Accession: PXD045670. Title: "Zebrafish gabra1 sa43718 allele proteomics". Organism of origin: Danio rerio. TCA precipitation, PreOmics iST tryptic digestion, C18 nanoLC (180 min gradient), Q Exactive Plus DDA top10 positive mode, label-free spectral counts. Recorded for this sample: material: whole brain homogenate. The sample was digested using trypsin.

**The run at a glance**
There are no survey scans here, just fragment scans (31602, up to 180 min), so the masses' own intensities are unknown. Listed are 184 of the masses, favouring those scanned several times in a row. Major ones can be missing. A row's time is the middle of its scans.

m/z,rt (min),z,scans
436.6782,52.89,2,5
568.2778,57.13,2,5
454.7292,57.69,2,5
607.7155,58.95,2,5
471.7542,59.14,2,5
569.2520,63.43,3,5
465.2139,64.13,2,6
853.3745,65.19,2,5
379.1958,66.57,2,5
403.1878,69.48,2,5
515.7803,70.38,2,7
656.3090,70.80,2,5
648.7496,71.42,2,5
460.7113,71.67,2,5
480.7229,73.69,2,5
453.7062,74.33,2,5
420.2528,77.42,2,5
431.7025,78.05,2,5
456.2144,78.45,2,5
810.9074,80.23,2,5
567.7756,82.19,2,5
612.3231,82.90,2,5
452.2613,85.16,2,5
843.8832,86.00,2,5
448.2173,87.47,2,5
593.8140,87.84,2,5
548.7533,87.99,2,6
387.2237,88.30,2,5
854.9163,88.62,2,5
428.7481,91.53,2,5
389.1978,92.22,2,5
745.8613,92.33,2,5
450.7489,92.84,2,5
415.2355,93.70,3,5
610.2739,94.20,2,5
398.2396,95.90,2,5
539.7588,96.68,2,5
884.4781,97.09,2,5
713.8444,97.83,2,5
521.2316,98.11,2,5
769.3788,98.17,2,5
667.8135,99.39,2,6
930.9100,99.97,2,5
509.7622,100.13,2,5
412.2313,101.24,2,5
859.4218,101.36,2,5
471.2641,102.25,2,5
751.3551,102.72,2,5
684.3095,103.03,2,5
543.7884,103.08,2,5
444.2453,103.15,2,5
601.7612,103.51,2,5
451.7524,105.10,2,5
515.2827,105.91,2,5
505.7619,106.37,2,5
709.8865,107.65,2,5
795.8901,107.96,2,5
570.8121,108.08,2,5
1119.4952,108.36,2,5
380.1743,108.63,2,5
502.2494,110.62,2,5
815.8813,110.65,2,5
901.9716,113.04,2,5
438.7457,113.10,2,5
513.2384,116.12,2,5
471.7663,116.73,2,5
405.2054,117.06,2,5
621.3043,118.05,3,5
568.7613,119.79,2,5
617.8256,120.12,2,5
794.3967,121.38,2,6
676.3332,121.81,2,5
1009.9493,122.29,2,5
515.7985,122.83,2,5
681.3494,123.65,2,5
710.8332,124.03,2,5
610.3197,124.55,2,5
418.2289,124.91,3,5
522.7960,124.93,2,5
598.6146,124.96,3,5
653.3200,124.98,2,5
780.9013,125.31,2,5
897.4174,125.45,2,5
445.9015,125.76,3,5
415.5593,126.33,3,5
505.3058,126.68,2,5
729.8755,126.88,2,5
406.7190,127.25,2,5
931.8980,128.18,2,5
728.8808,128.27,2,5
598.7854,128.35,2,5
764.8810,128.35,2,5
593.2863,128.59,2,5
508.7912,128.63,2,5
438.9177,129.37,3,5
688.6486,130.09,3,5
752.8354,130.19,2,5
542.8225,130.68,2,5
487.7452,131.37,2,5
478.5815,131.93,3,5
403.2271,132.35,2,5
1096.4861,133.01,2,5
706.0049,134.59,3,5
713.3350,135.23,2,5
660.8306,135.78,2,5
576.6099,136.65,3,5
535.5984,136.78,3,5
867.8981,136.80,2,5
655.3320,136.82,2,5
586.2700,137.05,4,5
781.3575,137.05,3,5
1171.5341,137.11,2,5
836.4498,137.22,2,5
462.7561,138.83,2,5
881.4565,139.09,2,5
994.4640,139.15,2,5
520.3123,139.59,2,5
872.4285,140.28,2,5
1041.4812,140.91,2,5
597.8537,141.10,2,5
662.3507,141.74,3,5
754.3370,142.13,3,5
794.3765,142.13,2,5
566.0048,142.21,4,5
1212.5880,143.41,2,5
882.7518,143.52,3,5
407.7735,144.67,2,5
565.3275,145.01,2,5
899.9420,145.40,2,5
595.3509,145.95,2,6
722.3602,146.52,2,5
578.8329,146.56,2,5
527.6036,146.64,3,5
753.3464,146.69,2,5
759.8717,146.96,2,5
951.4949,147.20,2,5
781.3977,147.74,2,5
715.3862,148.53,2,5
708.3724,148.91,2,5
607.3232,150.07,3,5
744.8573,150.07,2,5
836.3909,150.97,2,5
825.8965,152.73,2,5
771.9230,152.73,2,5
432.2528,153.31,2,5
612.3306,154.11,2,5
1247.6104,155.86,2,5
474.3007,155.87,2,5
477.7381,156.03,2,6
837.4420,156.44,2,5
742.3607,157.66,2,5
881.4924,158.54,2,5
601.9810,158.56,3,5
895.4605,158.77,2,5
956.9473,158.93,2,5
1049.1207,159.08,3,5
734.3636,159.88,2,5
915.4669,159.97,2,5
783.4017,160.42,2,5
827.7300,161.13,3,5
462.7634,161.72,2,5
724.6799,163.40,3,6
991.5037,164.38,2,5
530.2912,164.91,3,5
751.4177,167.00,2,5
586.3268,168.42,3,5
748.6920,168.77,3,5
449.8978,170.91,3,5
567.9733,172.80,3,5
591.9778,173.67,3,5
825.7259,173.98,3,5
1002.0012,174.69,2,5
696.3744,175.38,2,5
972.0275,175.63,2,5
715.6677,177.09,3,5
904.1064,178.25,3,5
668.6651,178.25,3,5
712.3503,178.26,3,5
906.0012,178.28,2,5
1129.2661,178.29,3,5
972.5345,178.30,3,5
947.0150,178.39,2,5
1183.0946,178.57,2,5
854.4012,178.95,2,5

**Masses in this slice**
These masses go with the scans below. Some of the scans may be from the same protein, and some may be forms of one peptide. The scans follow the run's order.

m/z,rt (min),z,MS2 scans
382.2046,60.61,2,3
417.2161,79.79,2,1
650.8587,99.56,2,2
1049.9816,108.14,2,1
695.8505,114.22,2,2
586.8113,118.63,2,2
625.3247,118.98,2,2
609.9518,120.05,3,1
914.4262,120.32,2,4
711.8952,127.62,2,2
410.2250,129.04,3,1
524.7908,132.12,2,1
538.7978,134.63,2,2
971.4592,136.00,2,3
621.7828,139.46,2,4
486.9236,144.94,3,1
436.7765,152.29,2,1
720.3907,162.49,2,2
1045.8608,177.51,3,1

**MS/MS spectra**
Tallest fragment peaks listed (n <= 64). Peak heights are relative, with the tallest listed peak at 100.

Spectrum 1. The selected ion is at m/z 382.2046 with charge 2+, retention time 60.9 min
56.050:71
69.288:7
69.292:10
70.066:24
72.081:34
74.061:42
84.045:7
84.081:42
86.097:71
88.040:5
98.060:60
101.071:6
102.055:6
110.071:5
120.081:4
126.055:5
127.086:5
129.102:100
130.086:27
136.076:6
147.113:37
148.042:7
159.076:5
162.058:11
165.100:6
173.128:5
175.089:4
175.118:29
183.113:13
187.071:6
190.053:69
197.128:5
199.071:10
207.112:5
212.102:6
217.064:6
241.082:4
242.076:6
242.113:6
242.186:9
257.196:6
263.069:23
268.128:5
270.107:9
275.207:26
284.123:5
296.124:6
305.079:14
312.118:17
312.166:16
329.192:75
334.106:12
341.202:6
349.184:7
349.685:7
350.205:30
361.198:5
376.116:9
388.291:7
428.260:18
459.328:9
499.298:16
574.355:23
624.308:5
Labelled peaks: -
ID: no reliable match

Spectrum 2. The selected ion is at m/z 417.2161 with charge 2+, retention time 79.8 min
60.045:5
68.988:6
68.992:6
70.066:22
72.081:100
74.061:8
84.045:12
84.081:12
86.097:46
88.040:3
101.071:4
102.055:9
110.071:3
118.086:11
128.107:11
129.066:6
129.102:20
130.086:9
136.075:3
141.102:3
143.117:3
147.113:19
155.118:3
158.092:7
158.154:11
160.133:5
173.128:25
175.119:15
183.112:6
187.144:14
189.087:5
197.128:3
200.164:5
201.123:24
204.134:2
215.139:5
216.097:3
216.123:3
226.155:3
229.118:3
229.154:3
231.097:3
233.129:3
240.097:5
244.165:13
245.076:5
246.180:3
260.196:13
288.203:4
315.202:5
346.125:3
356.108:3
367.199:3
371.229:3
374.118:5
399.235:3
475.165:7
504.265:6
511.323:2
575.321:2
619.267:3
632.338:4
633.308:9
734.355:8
Labelled peaks: 147.11 (y1), 260.20 (y2), 504.27 (y4), 633.31 (y5), 734.36 (y6), 201.12 (b2), 129.10 (y1-H2O), 130.09 (y1-NH3), 371.23 (y3-H2O), 183.11 (b2-H2O), 173.13 (a2), 231.10 (internal TE), 245.08 (internal ED), 346.13 (internal TED), 356.11 (internal EDE-H2O), 374.12 (internal EDE), 475.17 (internal TEDE), 72.08 (V immonium), 74.06 (T immonium), 84.05 (E-H2O immonium), 84.08 (K-NH3 immonium), 86.10 (L/I immonium), 88.04 (D immonium), 102.06 (E immonium)
ID: VTEDEIK
Confidence in the match: medium, 75%
Also possible: VTEDELK (very low, 10%); another sequence or form (very low, 15%)
The sequence fits with Ile and with Leu.
Protein: SH3 domain-containing GRB2-like 2a, endophilin A1 (sh3gl2a, Q803T6)

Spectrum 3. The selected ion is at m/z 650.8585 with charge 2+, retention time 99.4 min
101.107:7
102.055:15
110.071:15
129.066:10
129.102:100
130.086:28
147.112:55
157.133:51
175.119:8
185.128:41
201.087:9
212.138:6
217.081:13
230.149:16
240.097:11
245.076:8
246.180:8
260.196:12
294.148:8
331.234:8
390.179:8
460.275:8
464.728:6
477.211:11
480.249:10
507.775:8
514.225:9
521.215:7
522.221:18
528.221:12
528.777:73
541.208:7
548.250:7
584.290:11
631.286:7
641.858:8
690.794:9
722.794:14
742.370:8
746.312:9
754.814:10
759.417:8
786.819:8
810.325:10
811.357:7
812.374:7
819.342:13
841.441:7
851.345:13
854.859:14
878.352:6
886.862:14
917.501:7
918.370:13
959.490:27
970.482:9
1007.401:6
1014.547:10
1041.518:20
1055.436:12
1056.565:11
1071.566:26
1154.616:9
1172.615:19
Labelled peaks: 147.11 (y1), 260.20 (y2), 331.23 (y3), 460.28 (y4), 759.42 (y7), 917.50 (y9), 1014.55 (y10), 507.78 (y10 2+), 1071.57 (y11), 1172.62 (y12), 230.15 (b2), 742.37 (b8), 841.44 (b9), 970.48 (b10), 1041.52 (b11), 129.10 (y1-H2O), 130.09 (y1-NH3), 212.14 (b2-H2O), 101.11 (a1), 641.86 (parent-H2O 2+), 102.06 (E immonium)
ID: KTGPSAAEVEAIK
Confidence in the match: high, 99%
Protein: Small nuclear ribonucleoprotein polypeptide A' (snrpa1, F1R300)

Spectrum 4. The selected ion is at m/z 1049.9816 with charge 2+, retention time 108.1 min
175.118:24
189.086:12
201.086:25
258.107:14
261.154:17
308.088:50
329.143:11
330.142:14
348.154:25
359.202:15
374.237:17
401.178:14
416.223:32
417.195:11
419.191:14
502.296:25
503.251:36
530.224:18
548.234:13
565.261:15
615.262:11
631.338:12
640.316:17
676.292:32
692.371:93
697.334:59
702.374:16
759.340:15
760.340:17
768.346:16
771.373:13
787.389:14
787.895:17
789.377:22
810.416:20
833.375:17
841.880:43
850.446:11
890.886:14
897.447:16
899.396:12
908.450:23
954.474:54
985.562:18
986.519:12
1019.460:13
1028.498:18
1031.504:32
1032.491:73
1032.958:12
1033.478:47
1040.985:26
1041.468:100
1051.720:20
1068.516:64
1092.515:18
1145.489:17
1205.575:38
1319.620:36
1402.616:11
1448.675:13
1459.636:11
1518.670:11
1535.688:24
Labelled peaks: 175.12 (y1), 359.20 (y3), 416.22 (y4), 503.25 (y5), 640.32 (y6), 697.33 (y7), 810.42 (y8), 897.45 (y9), 954.47 (y10), 1068.52 (y11), 1205.58 (y12), 1319.62 (y13), 1535.69 (y15), 768.35 (y15 2+), 841.88 (y16 2+), 899.40 (y17 2+), 189.09 (b2), 417.20 (b4), 1145.49 (b10), 1402.62 (b13), 1459.64 (b14), 1518.67 (y15-NH3), 759.34 (y15-H2O 2+), 890.89 (y17-NH3 2+), 1041.47 (parent-NH3 2+), 329.14 (internal SGPS)
ID: TSLDFSENHNGSIGHSGPSR
Confidence in the match: high, 99%
Protein: SH3 domain-containing GRB2-like 2a, endophilin A1 (sh3gl2a, Q803T6)

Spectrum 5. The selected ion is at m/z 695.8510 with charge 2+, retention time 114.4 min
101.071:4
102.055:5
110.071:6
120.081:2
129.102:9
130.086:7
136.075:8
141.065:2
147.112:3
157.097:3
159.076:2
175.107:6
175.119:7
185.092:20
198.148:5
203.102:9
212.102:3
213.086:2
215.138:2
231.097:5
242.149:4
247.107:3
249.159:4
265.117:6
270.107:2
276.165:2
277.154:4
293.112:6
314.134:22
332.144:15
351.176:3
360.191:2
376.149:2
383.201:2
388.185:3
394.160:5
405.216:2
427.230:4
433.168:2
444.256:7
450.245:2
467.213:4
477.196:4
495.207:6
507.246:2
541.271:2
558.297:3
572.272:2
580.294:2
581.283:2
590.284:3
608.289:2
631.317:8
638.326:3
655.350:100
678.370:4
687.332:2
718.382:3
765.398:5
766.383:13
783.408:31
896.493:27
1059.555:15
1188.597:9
Labelled peaks: 175.12 (y1), 276.17 (y2), 444.26 (y4), 558.30 (y5), 655.35 (y6), 783.41 (y7), 896.49 (y8), 1059.56 (y9), 1188.60 (y10), 203.10 (b2), 332.14 (b3), 495.21 (b4), 608.29 (b5), 427.23 (y4-NH3), 541.27 (y5-NH3), 638.33 (y6-NH3), 765.40 (y7-H2O), 766.38 (y7-NH3), 383.20 (y7-H2O 2+), 185.09 (b2-H2O), 314.13 (b3-H2O), 477.20 (b4-H2O), 590.28 (b5-H2O), 175.11 (a2), 467.21 (a4), 580.29 (a5), 687.33 (parent-NH3 2+), 212.10 (internal PN), 213.09 (internal TE-H2O), 231.10 (internal TE), 242.15 (internal LQ), 249.16 (internal YL-CO), 265.12 (internal EY-CO), 277.15 (internal YL), 293.11 (internal EY), 376.15 (internal TEY-H2O), 394.16 (internal TEY), 507.25 (internal TEYL), 101.07 (Q immonium), 102.06 (E immonium), 136.08 (Y immonium)
ID: TTEYLQPNPATR
Confidence in the match: high, 99%
Protein: SH3 domain-containing GRB2-like 2a, endophilin A1 (sh3gl2a, Q803T6)

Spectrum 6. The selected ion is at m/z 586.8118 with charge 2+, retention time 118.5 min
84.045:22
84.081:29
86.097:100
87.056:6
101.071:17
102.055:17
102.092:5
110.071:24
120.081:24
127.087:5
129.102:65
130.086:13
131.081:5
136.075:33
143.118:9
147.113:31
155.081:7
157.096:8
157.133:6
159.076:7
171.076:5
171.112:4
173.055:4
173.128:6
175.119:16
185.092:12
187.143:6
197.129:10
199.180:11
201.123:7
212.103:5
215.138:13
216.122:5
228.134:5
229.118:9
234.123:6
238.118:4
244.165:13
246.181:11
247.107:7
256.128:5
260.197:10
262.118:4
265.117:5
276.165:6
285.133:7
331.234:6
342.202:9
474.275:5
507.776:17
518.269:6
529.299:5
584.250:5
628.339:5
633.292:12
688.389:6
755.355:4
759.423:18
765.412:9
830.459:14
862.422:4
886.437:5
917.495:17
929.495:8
Against scan 3, the neutral mass is about 128.09 Da lighter. The peaks in common include that scan's y1, y2, y3, y7, y9 and y10 2+.
Labelled peaks: 147.11 (y1), 260.20 (y2), 331.23 (y3), 688.39 (y6), 759.42 (y7), 830.46 (y8), 917.50 (y9), 507.78 (y10 2+), 159.08 (b2), 256.13 (b3), 129.10 (y1-H2O), 130.09 (y1-NH3), 238.12 (b3-H2O), 131.08 (a2), 228.13 (a3), 84.05 (E-H2O immonium), 84.08 (K-NH3 immonium), 86.10 (L/I immonium), 102.06 (E immonium)
ID: TGPSAAEVEAIK
Confidence in the match: high, 99%
Protein: Small nuclear ribonucleoprotein polypeptide A' (snrpa1, F1R300)

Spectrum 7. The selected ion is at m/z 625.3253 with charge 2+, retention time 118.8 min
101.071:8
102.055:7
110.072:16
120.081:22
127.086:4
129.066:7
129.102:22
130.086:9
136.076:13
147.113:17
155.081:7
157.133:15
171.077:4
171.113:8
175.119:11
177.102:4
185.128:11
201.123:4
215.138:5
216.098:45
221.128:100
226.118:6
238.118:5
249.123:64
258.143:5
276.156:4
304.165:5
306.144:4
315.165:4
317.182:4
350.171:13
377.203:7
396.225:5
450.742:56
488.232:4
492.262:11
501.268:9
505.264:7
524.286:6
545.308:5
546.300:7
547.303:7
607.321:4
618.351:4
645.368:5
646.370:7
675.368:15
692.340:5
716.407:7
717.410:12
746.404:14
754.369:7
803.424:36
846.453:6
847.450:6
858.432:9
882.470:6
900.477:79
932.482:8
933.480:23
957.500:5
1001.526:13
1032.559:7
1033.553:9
Labelled peaks: 147.11 (y1), 276.16 (y2), 377.20 (y3), 505.26 (y4), 618.35 (y5), 675.37 (y6), 746.40 (y7), 803.42 (y8), 900.48 (y9), 450.74 (y9 2+), 1001.53 (y10), 501.27 (y10 2+), 249.12 (b2), 350.17 (b3), 129.10 (y1-H2O), 130.09 (y1-NH3), 258.14 (y2-H2O), 488.23 (y4-NH3), 882.47 (y9-H2O), 492.26 (y10-H2O 2+), 221.13 (a2), 127.09 (internal PG-CO), 129.07 (internal GA), 155.08 (internal PG), 171.11 (internal GL), 226.12 (internal PGA), 396.23 (internal PGAGL), 524.29 (internal PGAGLQ), 101.07 (Q immonium), 102.06 (E immonium), 120.08 (F immonium)
ID: TFTPGAGLQTEK
Confidence in the match: high, 99%
Protein: Small nuclear ribonucleoprotein polypeptide A' (snrpa1, F1R300)
Another precursor seems to contribute: TNVSEAVANSVR [z=2] - 175.12 (y1), 216.10 (b2), 315.17 (b3), 546.30 (y5), 645.37 (y6), 716.41 (y7), 932.48 (y9)

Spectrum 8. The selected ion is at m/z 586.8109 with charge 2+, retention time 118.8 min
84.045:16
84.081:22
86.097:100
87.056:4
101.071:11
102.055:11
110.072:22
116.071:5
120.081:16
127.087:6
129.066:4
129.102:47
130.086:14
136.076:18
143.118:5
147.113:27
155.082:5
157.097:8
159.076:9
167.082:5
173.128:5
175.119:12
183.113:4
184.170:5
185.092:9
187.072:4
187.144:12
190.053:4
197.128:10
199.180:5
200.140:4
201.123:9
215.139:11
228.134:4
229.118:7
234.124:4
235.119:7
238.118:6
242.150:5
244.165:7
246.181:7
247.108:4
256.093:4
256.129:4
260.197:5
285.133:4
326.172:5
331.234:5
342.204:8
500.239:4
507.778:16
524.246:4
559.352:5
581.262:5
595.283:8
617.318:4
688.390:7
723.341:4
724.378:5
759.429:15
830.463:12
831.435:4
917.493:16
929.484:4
The same precursor as scan 6 and at about the same time. Recurring here: that scan's y1, y2, y3, y6, y7, y8, y9 and y10 2+.
Labelled peaks: 147.11 (y1), 260.20 (y2), 331.23 (y3), 688.39 (y6), 759.43 (y7), 830.46 (y8), 917.49 (y9), 507.78 (y10 2+), 159.08 (b2), 256.13 (b3), 129.10 (y1-H2O), 130.09 (y1-NH3), 238.12 (b3-H2O), 228.13 (a3), 84.05 (E-H2O immonium), 84.08 (K-NH3 immonium), 86.10 (L/I immonium), 102.06 (E immonium)
ID: TGPSAAEVEAIK
Confidence in the match: high, 99%
Protein: Small nuclear ribonucleoprotein polypeptide A' (snrpa1, F1R300)

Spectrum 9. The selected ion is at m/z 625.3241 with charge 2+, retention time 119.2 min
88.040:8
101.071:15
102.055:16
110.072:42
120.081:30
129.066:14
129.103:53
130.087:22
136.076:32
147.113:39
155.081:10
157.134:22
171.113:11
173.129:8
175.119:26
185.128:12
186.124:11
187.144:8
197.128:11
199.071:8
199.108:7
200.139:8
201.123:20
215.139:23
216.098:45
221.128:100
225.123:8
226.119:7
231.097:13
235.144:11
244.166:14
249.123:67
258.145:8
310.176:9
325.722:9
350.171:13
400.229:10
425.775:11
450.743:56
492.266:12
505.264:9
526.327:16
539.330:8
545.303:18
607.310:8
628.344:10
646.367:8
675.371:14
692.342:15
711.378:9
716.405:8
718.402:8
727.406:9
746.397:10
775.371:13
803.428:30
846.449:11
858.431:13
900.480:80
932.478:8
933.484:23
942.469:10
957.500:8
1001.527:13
The same precursor as scan 7 and at about the same time. Recurring here: that scan's b3, y1, y4, y6, y8, y9, y9 2+ and y10.
Labelled peaks: 147.11 (y1), 505.26 (y4), 675.37 (y6), 803.43 (y8), 900.48 (y9), 450.74 (y9 2+), 1001.53 (y10), 249.12 (b2), 350.17 (b3), 129.10 (y1-H2O), 130.09 (y1-NH3), 258.15 (y2-H2O), 492.27 (y10-H2O 2+), 221.13 (a2), 129.07 (internal GA), 155.08 (internal PG), 171.11 (internal GL), 199.11 (internal TP), 226.12 (internal PGA), 231.10 (internal TE), 101.07 (Q immonium), 102.06 (E immonium), 120.08 (F immonium)
ID: TFTPGAGLQTEK
Confidence in the match: high, 99%
Protein: Small nuclear ribonucleoprotein polypeptide A' (snrpa1, F1R300)

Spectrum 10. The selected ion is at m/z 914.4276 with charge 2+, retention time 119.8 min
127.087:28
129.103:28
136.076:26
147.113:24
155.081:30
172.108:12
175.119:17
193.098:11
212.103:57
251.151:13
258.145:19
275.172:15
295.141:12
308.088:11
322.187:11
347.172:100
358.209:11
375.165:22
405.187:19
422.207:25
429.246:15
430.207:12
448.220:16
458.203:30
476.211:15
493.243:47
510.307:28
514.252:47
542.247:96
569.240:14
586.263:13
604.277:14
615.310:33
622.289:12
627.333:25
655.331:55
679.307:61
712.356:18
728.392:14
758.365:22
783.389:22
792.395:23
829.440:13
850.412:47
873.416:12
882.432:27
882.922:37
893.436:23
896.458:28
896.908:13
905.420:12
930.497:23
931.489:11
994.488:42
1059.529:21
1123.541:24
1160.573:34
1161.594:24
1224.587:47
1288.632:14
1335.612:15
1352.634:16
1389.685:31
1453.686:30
Labelled peaks: 147.11 (y1), 275.17 (y2), 422.21 (y3), 493.24 (y4), 622.29 (y5), 679.31 (y6), 792.40 (y7), 893.44 (y8), 994.49 (y9), 1123.54 (y10), 1224.59 (y11), 1352.63 (y12), 1453.69 (y13), 155.08 (b2), 212.10 (b3), 375.17 (b4), 476.21 (b5), 604.28 (b6), 1335.61 (b13), 129.10 (y1-H2O), 258.15 (y2-NH3), 358.21 (y3-CH4SO), 405.19 (y3-NH3), 429.25 (y4-CH4SO), 615.31 (y6-CH4SO), 728.39 (y7-CH4SO), 829.44 (y8-CH4SO), 1059.53 (y10-CH4SO), 1160.57 (y11-CH4SO), 1288.63 (y12-CH4SO), 1389.69 (y13-CH4SO), 458.20 (b5-H2O), 586.26 (b6-H2O), 127.09 (a2), 347.17 (a4), 448.22 (a5), 882.43 (parent-CH4SO 2+), 905.42 (parent-H2O 2+), 136.08 (Y immonium)
ID: GPGYTQTETTLGEAM(ox)QK
Confidence in the match: high, 99%
Protein: SH3 domain-containing GRB2-like 2a, endophilin A1 (sh3gl2a, Q803T6)

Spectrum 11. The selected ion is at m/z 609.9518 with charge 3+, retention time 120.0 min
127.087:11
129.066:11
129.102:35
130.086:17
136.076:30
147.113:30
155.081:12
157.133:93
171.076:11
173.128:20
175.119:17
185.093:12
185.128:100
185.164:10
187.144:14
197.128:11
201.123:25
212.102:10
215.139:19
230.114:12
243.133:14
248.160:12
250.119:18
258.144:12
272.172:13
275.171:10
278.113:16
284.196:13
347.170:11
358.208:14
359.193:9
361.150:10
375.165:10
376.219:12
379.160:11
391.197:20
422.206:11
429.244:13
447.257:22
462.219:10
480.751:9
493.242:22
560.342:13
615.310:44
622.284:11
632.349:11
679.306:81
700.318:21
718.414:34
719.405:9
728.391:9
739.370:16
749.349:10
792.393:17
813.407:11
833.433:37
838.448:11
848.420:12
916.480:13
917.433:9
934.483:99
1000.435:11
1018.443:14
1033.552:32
Same neutral mass as scan 10, at another charge and at about the same time. Recurring here: scan 10's b4, y1, y2, y3, y4, y5, y6 and y7.
Labelled peaks: 147.11 (y1), 275.17 (y2), 422.21 (y3), 493.24 (y4), 622.28 (y5), 679.31 (y6), 792.39 (y7), 155.08 (b2), 212.10 (b3), 375.17 (b4), 129.10 (y1-H2O), 130.09 (y1-NH3), 258.14 (y2-NH3), 358.21 (y3-CH4SO), 429.24 (y4-CH4SO), 615.31 (y6-CH4SO), 728.39 (y7-CH4SO), 1018.44 (b10-H2O), 127.09 (a2), 347.17 (a4), 136.08 (Y immonium)
ID: GPGYTQTETTLGEAM(ox)QK
Confidence in the match: high, 99%
Protein: SH3 domain-containing GRB2-like 2a, endophilin A1 (sh3gl2a, Q803T6)

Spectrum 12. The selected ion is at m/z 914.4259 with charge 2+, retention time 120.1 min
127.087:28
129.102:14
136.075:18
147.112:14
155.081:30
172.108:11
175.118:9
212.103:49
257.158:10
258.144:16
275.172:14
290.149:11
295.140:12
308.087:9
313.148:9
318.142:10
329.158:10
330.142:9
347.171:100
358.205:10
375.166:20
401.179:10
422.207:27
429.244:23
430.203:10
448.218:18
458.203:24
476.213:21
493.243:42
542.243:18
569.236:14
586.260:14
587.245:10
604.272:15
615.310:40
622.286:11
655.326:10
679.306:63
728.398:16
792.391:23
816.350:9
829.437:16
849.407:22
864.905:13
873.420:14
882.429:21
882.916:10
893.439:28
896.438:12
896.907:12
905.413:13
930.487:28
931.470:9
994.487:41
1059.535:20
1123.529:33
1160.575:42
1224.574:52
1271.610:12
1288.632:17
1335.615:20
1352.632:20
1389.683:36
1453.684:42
Same precursor as scan 10 and at about the same time. Recurring here: scan 10's y6, y7, y8, y9, y10, y11, y12 and y13.
Labelled peaks: 147.11 (y1), 275.17 (y2), 422.21 (y3), 493.24 (y4), 622.29 (y5), 679.31 (y6), 792.39 (y7), 893.44 (y8), 994.49 (y9), 1123.53 (y10), 1224.57 (y11), 1352.63 (y12), 1453.68 (y13), 155.08 (b2), 212.10 (b3), 375.17 (b4), 476.21 (b5), 604.27 (b6), 1335.62 (b13), 129.10 (y1-H2O), 257.16 (y2-H2O), 258.14 (y2-NH3), 429.24 (y4-CH4SO), 615.31 (y6-CH4SO), 728.40 (y7-CH4SO), 829.44 (y8-CH4SO), 930.49 (y9-CH4SO), 1059.54 (y10-CH4SO), 1160.58 (y11-CH4SO), 1288.63 (y12-CH4SO), 1389.68 (y13-CH4SO), 458.20 (b5-H2O), 586.26 (b6-H2O), 587.25 (b6-NH3), 816.35 (b8-H2O), 127.09 (a2), 347.17 (a4), 448.22 (a5), 882.43 (parent-CH4SO 2+), 905.41 (parent-H2O 2+), 318.14 (internal PGY), 136.08 (Y immonium)
ID: GPGYTQTETTLGEAM(ox)QK
Confidence in the match: high, 99%
Protein: SH3 domain-containing GRB2-like 2a, endophilin A1 (sh3gl2a, Q803T6)

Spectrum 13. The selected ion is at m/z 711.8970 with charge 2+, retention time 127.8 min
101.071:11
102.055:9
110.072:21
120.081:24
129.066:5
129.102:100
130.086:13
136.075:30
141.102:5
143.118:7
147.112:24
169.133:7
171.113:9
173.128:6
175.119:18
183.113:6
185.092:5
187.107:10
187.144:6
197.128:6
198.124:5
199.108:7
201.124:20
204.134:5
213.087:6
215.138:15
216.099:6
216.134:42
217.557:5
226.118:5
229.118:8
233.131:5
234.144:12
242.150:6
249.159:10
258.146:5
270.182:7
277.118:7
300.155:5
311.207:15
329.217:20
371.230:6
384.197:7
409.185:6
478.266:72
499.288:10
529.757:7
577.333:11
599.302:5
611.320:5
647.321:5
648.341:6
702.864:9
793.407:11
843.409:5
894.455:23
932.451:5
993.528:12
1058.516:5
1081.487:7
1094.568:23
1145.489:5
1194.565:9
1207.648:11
Labelled peaks: 147.11 (y1), 234.14 (y2), 478.27 (y4), 577.33 (y5), 793.41 (y7), 894.46 (y8), 993.53 (y9), 1094.57 (y10), 1207.65 (y11), 216.13 (b2), 329.22 (b3), 129.10 (y1-H2O), 130.09 (y1-NH3), 198.12 (b2-H2O), 199.11 (b2-NH3), 311.21 (b3-H2O), 169.13 (internal VP-CO), 173.13 (internal TV-CO), 183.11 (internal TV-H2O), 187.14 (internal IT-CO), 197.13 (internal VP), 201.12 (internal TV), 215.14 (internal IT), 229.12 (internal EV), 102.06 (E immonium), 120.08 (F immonium)
ID: SKITVTSEVPFSK
Confidence in the match: high, 99%
Protein: Large ribosomal subunit protein eL22 (rpl22, F1QG80)

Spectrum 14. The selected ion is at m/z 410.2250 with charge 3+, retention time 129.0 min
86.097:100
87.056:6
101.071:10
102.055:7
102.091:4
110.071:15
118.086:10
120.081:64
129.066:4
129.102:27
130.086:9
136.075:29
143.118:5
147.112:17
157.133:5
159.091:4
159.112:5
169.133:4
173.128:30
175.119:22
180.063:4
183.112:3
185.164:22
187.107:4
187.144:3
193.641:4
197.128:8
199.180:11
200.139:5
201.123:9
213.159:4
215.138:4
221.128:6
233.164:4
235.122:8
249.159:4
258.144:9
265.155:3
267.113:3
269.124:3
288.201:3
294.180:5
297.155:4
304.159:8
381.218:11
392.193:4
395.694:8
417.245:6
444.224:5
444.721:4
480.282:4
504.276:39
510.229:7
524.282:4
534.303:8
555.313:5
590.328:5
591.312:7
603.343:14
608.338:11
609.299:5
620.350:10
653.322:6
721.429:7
Labelled peaks: 175.12 (y1), 304.16 (y2), 417.25 (y3), 504.28 (y4), 603.34 (y5), 129.07 (b2), 510.23 (b7-NH3), 609.30 (b8-NH3), 101.07 (a2), 86.10 (L/I immonium), 87.06 (N immonium), 102.06 (E immonium)
ID: AGNLGGGVVSIER
Confidence in the match: high, 98%
Protein: Large ribosomal subunit protein eL22 (rpl22, F1QG80)

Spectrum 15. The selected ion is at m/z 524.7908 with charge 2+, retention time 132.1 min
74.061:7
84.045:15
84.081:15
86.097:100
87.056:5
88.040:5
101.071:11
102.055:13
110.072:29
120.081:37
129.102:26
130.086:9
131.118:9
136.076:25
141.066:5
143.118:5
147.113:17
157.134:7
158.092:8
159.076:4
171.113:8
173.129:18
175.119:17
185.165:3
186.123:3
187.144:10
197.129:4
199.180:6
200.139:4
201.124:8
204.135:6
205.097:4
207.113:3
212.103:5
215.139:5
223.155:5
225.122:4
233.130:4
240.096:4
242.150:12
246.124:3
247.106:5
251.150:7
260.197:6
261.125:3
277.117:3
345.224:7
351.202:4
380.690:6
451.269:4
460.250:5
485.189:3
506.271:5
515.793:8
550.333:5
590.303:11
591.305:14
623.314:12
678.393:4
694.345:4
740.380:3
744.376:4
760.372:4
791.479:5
Labelled peaks: 175.12 (y1), 451.27 (y3), 550.33 (y4), 678.39 (y5), 791.48 (y6), 158.09 (y1-NH3), 240.10 (b2-H2O), 101.07 (a1), 515.79 (parent-H2O 2+), 84.05 (E-H2O immonium), 86.10 (L/I immonium), 102.06 (E immonium), 136.08 (Y immonium)
ID: QELQVLYR
Confidence in the match: fairly high, 90%
Protein: Kv channel-interacting protein 1b isoform X1 (kcnip1b, A0A8M9QGL8)

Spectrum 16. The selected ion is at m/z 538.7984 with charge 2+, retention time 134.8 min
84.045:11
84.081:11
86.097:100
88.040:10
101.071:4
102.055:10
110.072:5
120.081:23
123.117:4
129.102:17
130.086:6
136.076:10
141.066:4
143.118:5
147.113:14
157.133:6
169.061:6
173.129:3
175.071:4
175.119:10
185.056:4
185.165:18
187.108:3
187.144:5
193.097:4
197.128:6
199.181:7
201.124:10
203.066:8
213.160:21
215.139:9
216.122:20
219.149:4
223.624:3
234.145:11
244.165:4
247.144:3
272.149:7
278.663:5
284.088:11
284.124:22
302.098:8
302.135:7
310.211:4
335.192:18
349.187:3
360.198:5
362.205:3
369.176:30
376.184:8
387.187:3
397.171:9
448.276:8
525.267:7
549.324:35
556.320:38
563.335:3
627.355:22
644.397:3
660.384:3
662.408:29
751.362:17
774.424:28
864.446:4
Labelled peaks: 147.11 (y1), 234.15 (y2), 335.19 (y3), 448.28 (y4), 549.32 (y5), 662.41 (y6), 302.10 (b3), 129.10 (y1-H2O), 130.09 (y1-NH3), 644.40 (y6-H2O), 169.06 (b2-H2O), 284.09 (b3-H2O), 397.17 (b4-H2O), 102.06 (a1), 84.05 (E-H2O immonium), 84.08 (K-NH3 immonium), 86.10 (L/I immonium), 88.04 (D immonium)
ID: EGDIITLTSK
Confidence in the match: fairly high, 90%
Protein: SH3 domain-containing GRB2-like 2a, endophilin A1 (sh3gl2a, Q803T6)

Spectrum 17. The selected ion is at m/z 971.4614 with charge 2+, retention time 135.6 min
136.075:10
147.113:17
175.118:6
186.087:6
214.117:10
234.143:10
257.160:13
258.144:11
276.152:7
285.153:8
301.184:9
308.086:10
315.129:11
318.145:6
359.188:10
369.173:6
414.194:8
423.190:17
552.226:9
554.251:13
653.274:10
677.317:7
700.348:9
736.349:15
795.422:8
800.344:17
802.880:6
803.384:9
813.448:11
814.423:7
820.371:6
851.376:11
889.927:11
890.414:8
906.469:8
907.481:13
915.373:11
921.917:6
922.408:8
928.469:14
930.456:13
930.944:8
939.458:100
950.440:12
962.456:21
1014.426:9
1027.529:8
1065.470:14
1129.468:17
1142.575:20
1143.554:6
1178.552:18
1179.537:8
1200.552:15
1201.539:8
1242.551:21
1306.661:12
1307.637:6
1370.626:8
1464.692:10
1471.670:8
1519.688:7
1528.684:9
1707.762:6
Labelled peaks: 147.11 (y1), 276.15 (y2), 423.19 (y3), 552.23 (y4), 653.27 (y5), 800.34 (y6), 915.37 (y7), 1014.43 (y8), 1129.47 (y9), 1242.55 (y10), 1370.63 (y11), 1471.67 (y12), 736.35 (y12 2+), 1528.68 (y13), 921.92 (y17 2+), 214.12 (b3), 285.15 (b4), 414.19 (b5), 700.35 (b8), 813.45 (b9), 928.47 (b10), 1027.53 (b11), 1142.58 (b12), 1519.69 (b15), 258.14 (y2-H2O), 359.19 (y3-CH4SO), 851.38 (y7-CH4SO), 950.44 (y8-CH4SO), 1065.47 (y9-CH4SO), 1178.55 (y10-CH4SO), 677.32 (y11-NH3 2+), 820.37 (y14-H2O 2+), 554.25 (b7-H2O), 795.42 (b9-H2O), 257.16 (a4), 939.46 (parent-CH4SO 2+), 962.46 (parent-H2O 2+), 186.09 (internal GGA), 315.13 (internal GGAE)
ID: VGGAEGTKLDVDFTEM(ox)EK
Confidence in the match: high, 99%
Protein: SH3 domain-containing GRB2-like 2a, endophilin A1 (sh3gl2a, Q803T6)

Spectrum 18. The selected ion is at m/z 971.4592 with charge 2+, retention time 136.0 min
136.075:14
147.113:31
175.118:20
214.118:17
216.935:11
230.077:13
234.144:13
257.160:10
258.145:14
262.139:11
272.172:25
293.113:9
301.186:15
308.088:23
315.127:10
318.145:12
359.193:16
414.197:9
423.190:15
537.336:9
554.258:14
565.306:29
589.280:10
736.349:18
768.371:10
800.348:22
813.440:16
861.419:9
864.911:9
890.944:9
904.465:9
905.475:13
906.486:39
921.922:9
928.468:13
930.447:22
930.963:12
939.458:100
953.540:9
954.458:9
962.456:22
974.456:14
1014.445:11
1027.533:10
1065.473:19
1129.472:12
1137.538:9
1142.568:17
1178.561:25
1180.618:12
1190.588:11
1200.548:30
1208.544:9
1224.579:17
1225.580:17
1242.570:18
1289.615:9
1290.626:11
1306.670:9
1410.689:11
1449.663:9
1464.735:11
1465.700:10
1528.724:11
Same precursor as scan 17 and at about the same time. Shared peaks include scan 17's y1, y3, y6, y8, y9, y10, y12 2+ and y17 2+.
Labelled peaks: 147.11 (y1), 423.19 (y3), 800.35 (y6), 1014.45 (y8), 1129.47 (y9), 1242.57 (y10), 736.35 (y12 2+), 1528.72 (y13), 864.91 (y15 2+), 921.92 (y17 2+), 214.12 (b3), 414.20 (b5), 813.44 (b9), 928.47 (b10), 1027.53 (b11), 1142.57 (b12), 1289.62 (b13), 258.15 (y2-H2O), 359.19 (y3-CH4SO), 589.28 (y5-CH4SO), 1065.47 (y9-CH4SO), 1178.56 (y10-CH4SO), 554.26 (b7-H2O), 939.46 (parent-CH4SO 2+), 962.46 (parent-H2O 2+), 315.13 (internal GGAE), 1290.63 (b13 isotope)
ID: VGGAEGTKLDVDFTEM(ox)EK
Confidence in the match: high, 99%
Protein: SH3 domain-containing GRB2-like 2a, endophilin A1 (sh3gl2a, Q803T6)

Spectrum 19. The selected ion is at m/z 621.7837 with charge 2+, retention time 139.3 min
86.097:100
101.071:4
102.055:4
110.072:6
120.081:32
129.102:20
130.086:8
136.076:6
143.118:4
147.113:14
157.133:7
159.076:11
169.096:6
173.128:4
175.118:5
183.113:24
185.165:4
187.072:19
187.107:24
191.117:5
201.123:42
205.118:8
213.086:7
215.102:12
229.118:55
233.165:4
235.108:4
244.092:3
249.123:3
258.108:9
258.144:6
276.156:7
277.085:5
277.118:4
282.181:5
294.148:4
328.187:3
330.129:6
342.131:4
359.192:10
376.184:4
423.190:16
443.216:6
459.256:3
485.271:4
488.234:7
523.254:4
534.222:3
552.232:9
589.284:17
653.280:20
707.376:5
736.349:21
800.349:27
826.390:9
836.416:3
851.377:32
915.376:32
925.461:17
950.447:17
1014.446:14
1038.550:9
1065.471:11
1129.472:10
Against scan 18, the neutral mass is about 699.35 Da lighter. Recurring here: that scan's y1, y3, y6, y8 and y9. Shifted by that mass: that scan's b10 to 229.12 (b2 here), b11 to 328.19 (b3 here), b12 to 443.22 (b4 here).
Labelled peaks: 147.11 (y1), 276.16 (y2), 423.19 (y3), 552.23 (y4), 653.28 (y5), 800.35 (y6), 915.38 (y7), 1014.45 (y8), 1129.47 (y9), 229.12 (b2), 328.19 (b3), 443.22 (b4), 129.10 (y1-H2O), 130.09 (y1-NH3), 258.14 (y2-H2O), 359.19 (y3-CH4SO), 488.23 (y4-CH4SO), 534.22 (y4-H2O), 589.28 (y5-CH4SO), 736.35 (y6-CH4SO), 851.38 (y7-CH4SO), 950.45 (y8-CH4SO), 1065.47 (y9-CH4SO), 201.12 (a2), 187.11 (internal DV-CO), 215.10 (internal DV), 249.12 (internal FT), 277.09 (internal EM(ox)), 330.13 (internal DVD), 86.10 (L/I immonium), 102.06 (E immonium), 120.08 (F immonium)
ID: LDVDFTEM(ox)EK
Confidence in the match: high, 99%
Protein: SH3 domain-containing GRB2-like 2a, endophilin A1 (sh3gl2a, Q803T6)

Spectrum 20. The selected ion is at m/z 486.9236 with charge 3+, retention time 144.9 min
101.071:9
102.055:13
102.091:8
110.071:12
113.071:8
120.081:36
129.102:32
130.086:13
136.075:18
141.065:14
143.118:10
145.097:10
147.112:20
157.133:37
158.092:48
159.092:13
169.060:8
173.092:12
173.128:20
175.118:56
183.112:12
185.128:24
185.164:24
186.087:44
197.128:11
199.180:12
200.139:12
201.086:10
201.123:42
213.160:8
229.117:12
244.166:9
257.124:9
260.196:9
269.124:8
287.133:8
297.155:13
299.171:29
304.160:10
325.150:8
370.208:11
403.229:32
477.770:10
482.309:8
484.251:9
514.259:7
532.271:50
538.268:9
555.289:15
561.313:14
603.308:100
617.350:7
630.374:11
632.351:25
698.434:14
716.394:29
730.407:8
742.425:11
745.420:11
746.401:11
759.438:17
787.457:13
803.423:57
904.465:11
Labelled peaks: 175.12 (y1), 304.16 (y2), 403.23 (y3), 532.27 (y4), 603.31 (y5), 716.39 (y6), 803.42 (y7), 904.47 (y8), 186.09 (b2), 299.17 (b3), 370.21 (b4), 484.25 (b5), 555.29 (b6), 287.13 (y2-NH3), 514.26 (y4-H2O), 169.06 (b2-NH3), 158.09 (a2), 145.10 (internal AT-CO), 157.13 (internal AI-CO), 173.09 (internal AT), 173.13 (internal SL-CO), 183.11 (internal SL-H2O), 185.13 (internal AI), 201.09 (internal AE), 201.12 (internal SL), 229.12 (internal EV), 257.12 (internal ANA), 102.06 (E immonium)
ID: NAIANATSLAEVER
Confidence in the match: high, 99%
Protein: Small nuclear ribonucleoprotein polypeptide A' (snrpa1, F1R300)

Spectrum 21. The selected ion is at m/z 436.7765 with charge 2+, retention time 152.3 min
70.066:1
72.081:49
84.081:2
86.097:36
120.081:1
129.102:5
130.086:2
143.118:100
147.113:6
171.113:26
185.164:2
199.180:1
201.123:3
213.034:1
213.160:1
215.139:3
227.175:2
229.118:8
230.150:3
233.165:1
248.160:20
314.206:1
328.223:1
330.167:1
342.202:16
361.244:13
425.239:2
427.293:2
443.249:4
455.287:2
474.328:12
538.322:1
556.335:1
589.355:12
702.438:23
Labelled peaks: 147.11 (y1), 248.16 (y2), 361.24 (y3), 474.33 (y4), 589.36 (y5), 702.44 (y6), 171.11 (b2), 129.10 (y1-H2O), 130.09 (y1-NH3), 230.15 (y2-H2O), 143.12 (a2), 185.16 (internal VL-CO), 199.18 (internal IL-CO), 201.12 (internal LD-CO), 213.16 (internal VL), 215.14 (internal LT), 227.18 (internal IL), 229.12 (internal LD), 328.22 (internal ILT), 342.20 (internal LDI), 443.25 (internal DILT), 455.29 (internal LDIL), 72.08 (V immonium), 84.08 (K-NH3 immonium), 86.10 (L/I immonium)
ID: AVLDILTK
Confidence in the match: high, 99%
Protein: SH3 domain-containing GRB2-like 2a, endophilin A1 (sh3gl2a, Q803T6)

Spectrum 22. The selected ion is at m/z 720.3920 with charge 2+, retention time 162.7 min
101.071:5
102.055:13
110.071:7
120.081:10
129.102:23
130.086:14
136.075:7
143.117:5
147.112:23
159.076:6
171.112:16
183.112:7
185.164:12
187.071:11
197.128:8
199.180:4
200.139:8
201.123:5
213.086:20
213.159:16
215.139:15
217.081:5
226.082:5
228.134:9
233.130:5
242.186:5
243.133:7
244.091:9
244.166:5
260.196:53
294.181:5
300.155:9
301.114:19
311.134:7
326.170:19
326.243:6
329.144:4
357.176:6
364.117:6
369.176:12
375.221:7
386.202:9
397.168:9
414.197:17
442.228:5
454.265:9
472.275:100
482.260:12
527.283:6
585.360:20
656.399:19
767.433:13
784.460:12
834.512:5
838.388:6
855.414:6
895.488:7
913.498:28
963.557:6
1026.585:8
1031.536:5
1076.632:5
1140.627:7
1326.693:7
Labelled peaks: 147.11 (y1), 260.20 (y2), 375.22 (y3), 472.28 (y4), 585.36 (y5), 656.40 (y6), 784.46 (y7), 913.50 (y8), 1026.59 (y9), 1140.63 (y10), 1326.69 (y12), 171.11 (b2), 300.16 (b3), 414.20 (b4), 527.28 (b5), 855.41 (b8), 129.10 (y1-H2O), 130.09 (y1-NH3), 242.19 (y2-H2O), 454.27 (y4-H2O), 767.43 (y7-NH3), 895.49 (y8-H2O), 397.17 (b4-NH3), 838.39 (b8-NH3), 143.12 (a2), 386.20 (a4), 159.08 (internal GE-CO), 187.07 (internal GE), 200.14 (internal NL-CO), 213.09 (internal PD), 215.14 (internal LE-CO), 226.08 (internal EN-H2O), 228.13 (internal NL), 243.13 (internal LE), 244.09 (internal EN), 301.11 (internal GEN), 311.13 (internal EQA-H2O), 326.17 (internal LPD), 329.14 (internal EQA), 357.18 (internal ENL), 442.23 (internal LEQA), 101.07 (Q immonium), 102.06 (E immonium)
ID: IGENLEQALPDLK
Confidence in the match: high, 99%
Protein: Small nuclear ribonucleoprotein polypeptide A' (snrpa1, F1R300)

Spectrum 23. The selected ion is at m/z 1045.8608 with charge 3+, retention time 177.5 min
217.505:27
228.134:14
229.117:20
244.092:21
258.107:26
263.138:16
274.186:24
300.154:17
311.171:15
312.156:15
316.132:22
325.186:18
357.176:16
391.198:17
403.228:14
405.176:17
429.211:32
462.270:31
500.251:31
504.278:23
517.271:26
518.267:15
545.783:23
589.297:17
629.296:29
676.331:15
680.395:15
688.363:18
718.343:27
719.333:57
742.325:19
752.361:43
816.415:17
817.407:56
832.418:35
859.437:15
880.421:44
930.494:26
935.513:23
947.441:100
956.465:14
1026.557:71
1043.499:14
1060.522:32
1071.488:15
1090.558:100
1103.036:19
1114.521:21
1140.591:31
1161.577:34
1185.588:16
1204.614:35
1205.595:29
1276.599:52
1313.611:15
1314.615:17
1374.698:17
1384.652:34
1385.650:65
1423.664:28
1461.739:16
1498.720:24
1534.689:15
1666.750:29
Labelled peaks: 274.19 (y2), 403.23 (y3), 517.27 (y4), 719.33 (y6), 832.42 (y7), 947.44 (y8), 1060.52 (y9), 1161.58 (y10), 1276.60 (y11), 1423.66 (y12), 1666.75 (y14), 462.27 (b4), 930.49 (b17 2+), 1043.50 (y9-NH3), 1534.69 (y13-NH3), 357.18 (internal LEN)
ID: GYKIPVLENLGATLDQFDTIDLSDNEVR
Confidence in the match: fairly high, 90%
Protein: Small nuclear ribonucleoprotein polypeptide A' (snrpa1, F1R300)
Another precursor seems to contribute: AAFDDAIAELDTLSEESYK [z=2] - 405.18 (b4), 742.33 (y6), 1313.61 (y11), 1384.65 (y12)

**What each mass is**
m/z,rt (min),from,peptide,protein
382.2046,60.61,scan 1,unknown,-
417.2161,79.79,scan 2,VTEDEIK (I or L uncertain),sh3gl2a
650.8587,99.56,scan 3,KTGPSAAEVEAIK,snrpa1
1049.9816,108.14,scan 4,TSLDFSENHNGSIGHSGPSR,sh3gl2a
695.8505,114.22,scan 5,TTEYLQPNPATR,sh3gl2a
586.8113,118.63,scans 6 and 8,TGPSAAEVEAIK,snrpa1
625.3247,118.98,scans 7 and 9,TFTPGAGLQTEK,snrpa1
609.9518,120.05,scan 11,GPGYTQTETTLGEAM(ox)QK,sh3gl2a
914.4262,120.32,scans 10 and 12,GPGYTQTETTLGEAM(ox)QK,sh3gl2a
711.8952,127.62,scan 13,SKITVTSEVPFSK,rpl22
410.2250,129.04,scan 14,AGNLGGGVVSIER,rpl22
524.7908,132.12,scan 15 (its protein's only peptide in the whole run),QELQVLYR,kcnip1b (rests on one peptide)
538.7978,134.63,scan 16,EGDIITLTSK,sh3gl2a
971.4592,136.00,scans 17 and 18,VGGAEGTKLDVDFTEM(ox)EK,sh3gl2a
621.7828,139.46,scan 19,LDVDFTEM(ox)EK,sh3gl2a
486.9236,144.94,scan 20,NAIANATSLAEVER,snrpa1
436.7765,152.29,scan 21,AVLDILTK,sh3gl2a
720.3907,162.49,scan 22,IGENLEQALPDLK,snrpa1
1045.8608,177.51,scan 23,GYKIPVLENLGATLDQFDTIDLSDNEVR,snrpa1

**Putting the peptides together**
- Scans 2, 4, 5, 10, 11, 12, 16, 17, 18, 19 and 21: 8 peptides of SH3 domain-containing GRB2-like 2a, endophilin A1 (sh3gl2a, Q803T6). These scans cover residues 21-38, 46-65, 83-99, 178-184, 261-280 and 308-317 of its 347 residues.
- Scans 3, 6, 7, 8, 9, 20, 22 and 23: 6 peptides of Small nuclear ribonucleoprotein polypeptide A' (snrpa1, F1R300). These scans cover residues 28-55, 79-91 and 180-218 of its 277 residues.
- Scans 13 and 14: 2 peptides of Large ribosomal subunit protein eL22 (rpl22, F1QG80). These scans cover residues 67-79 and 82-94 of its 141 residues.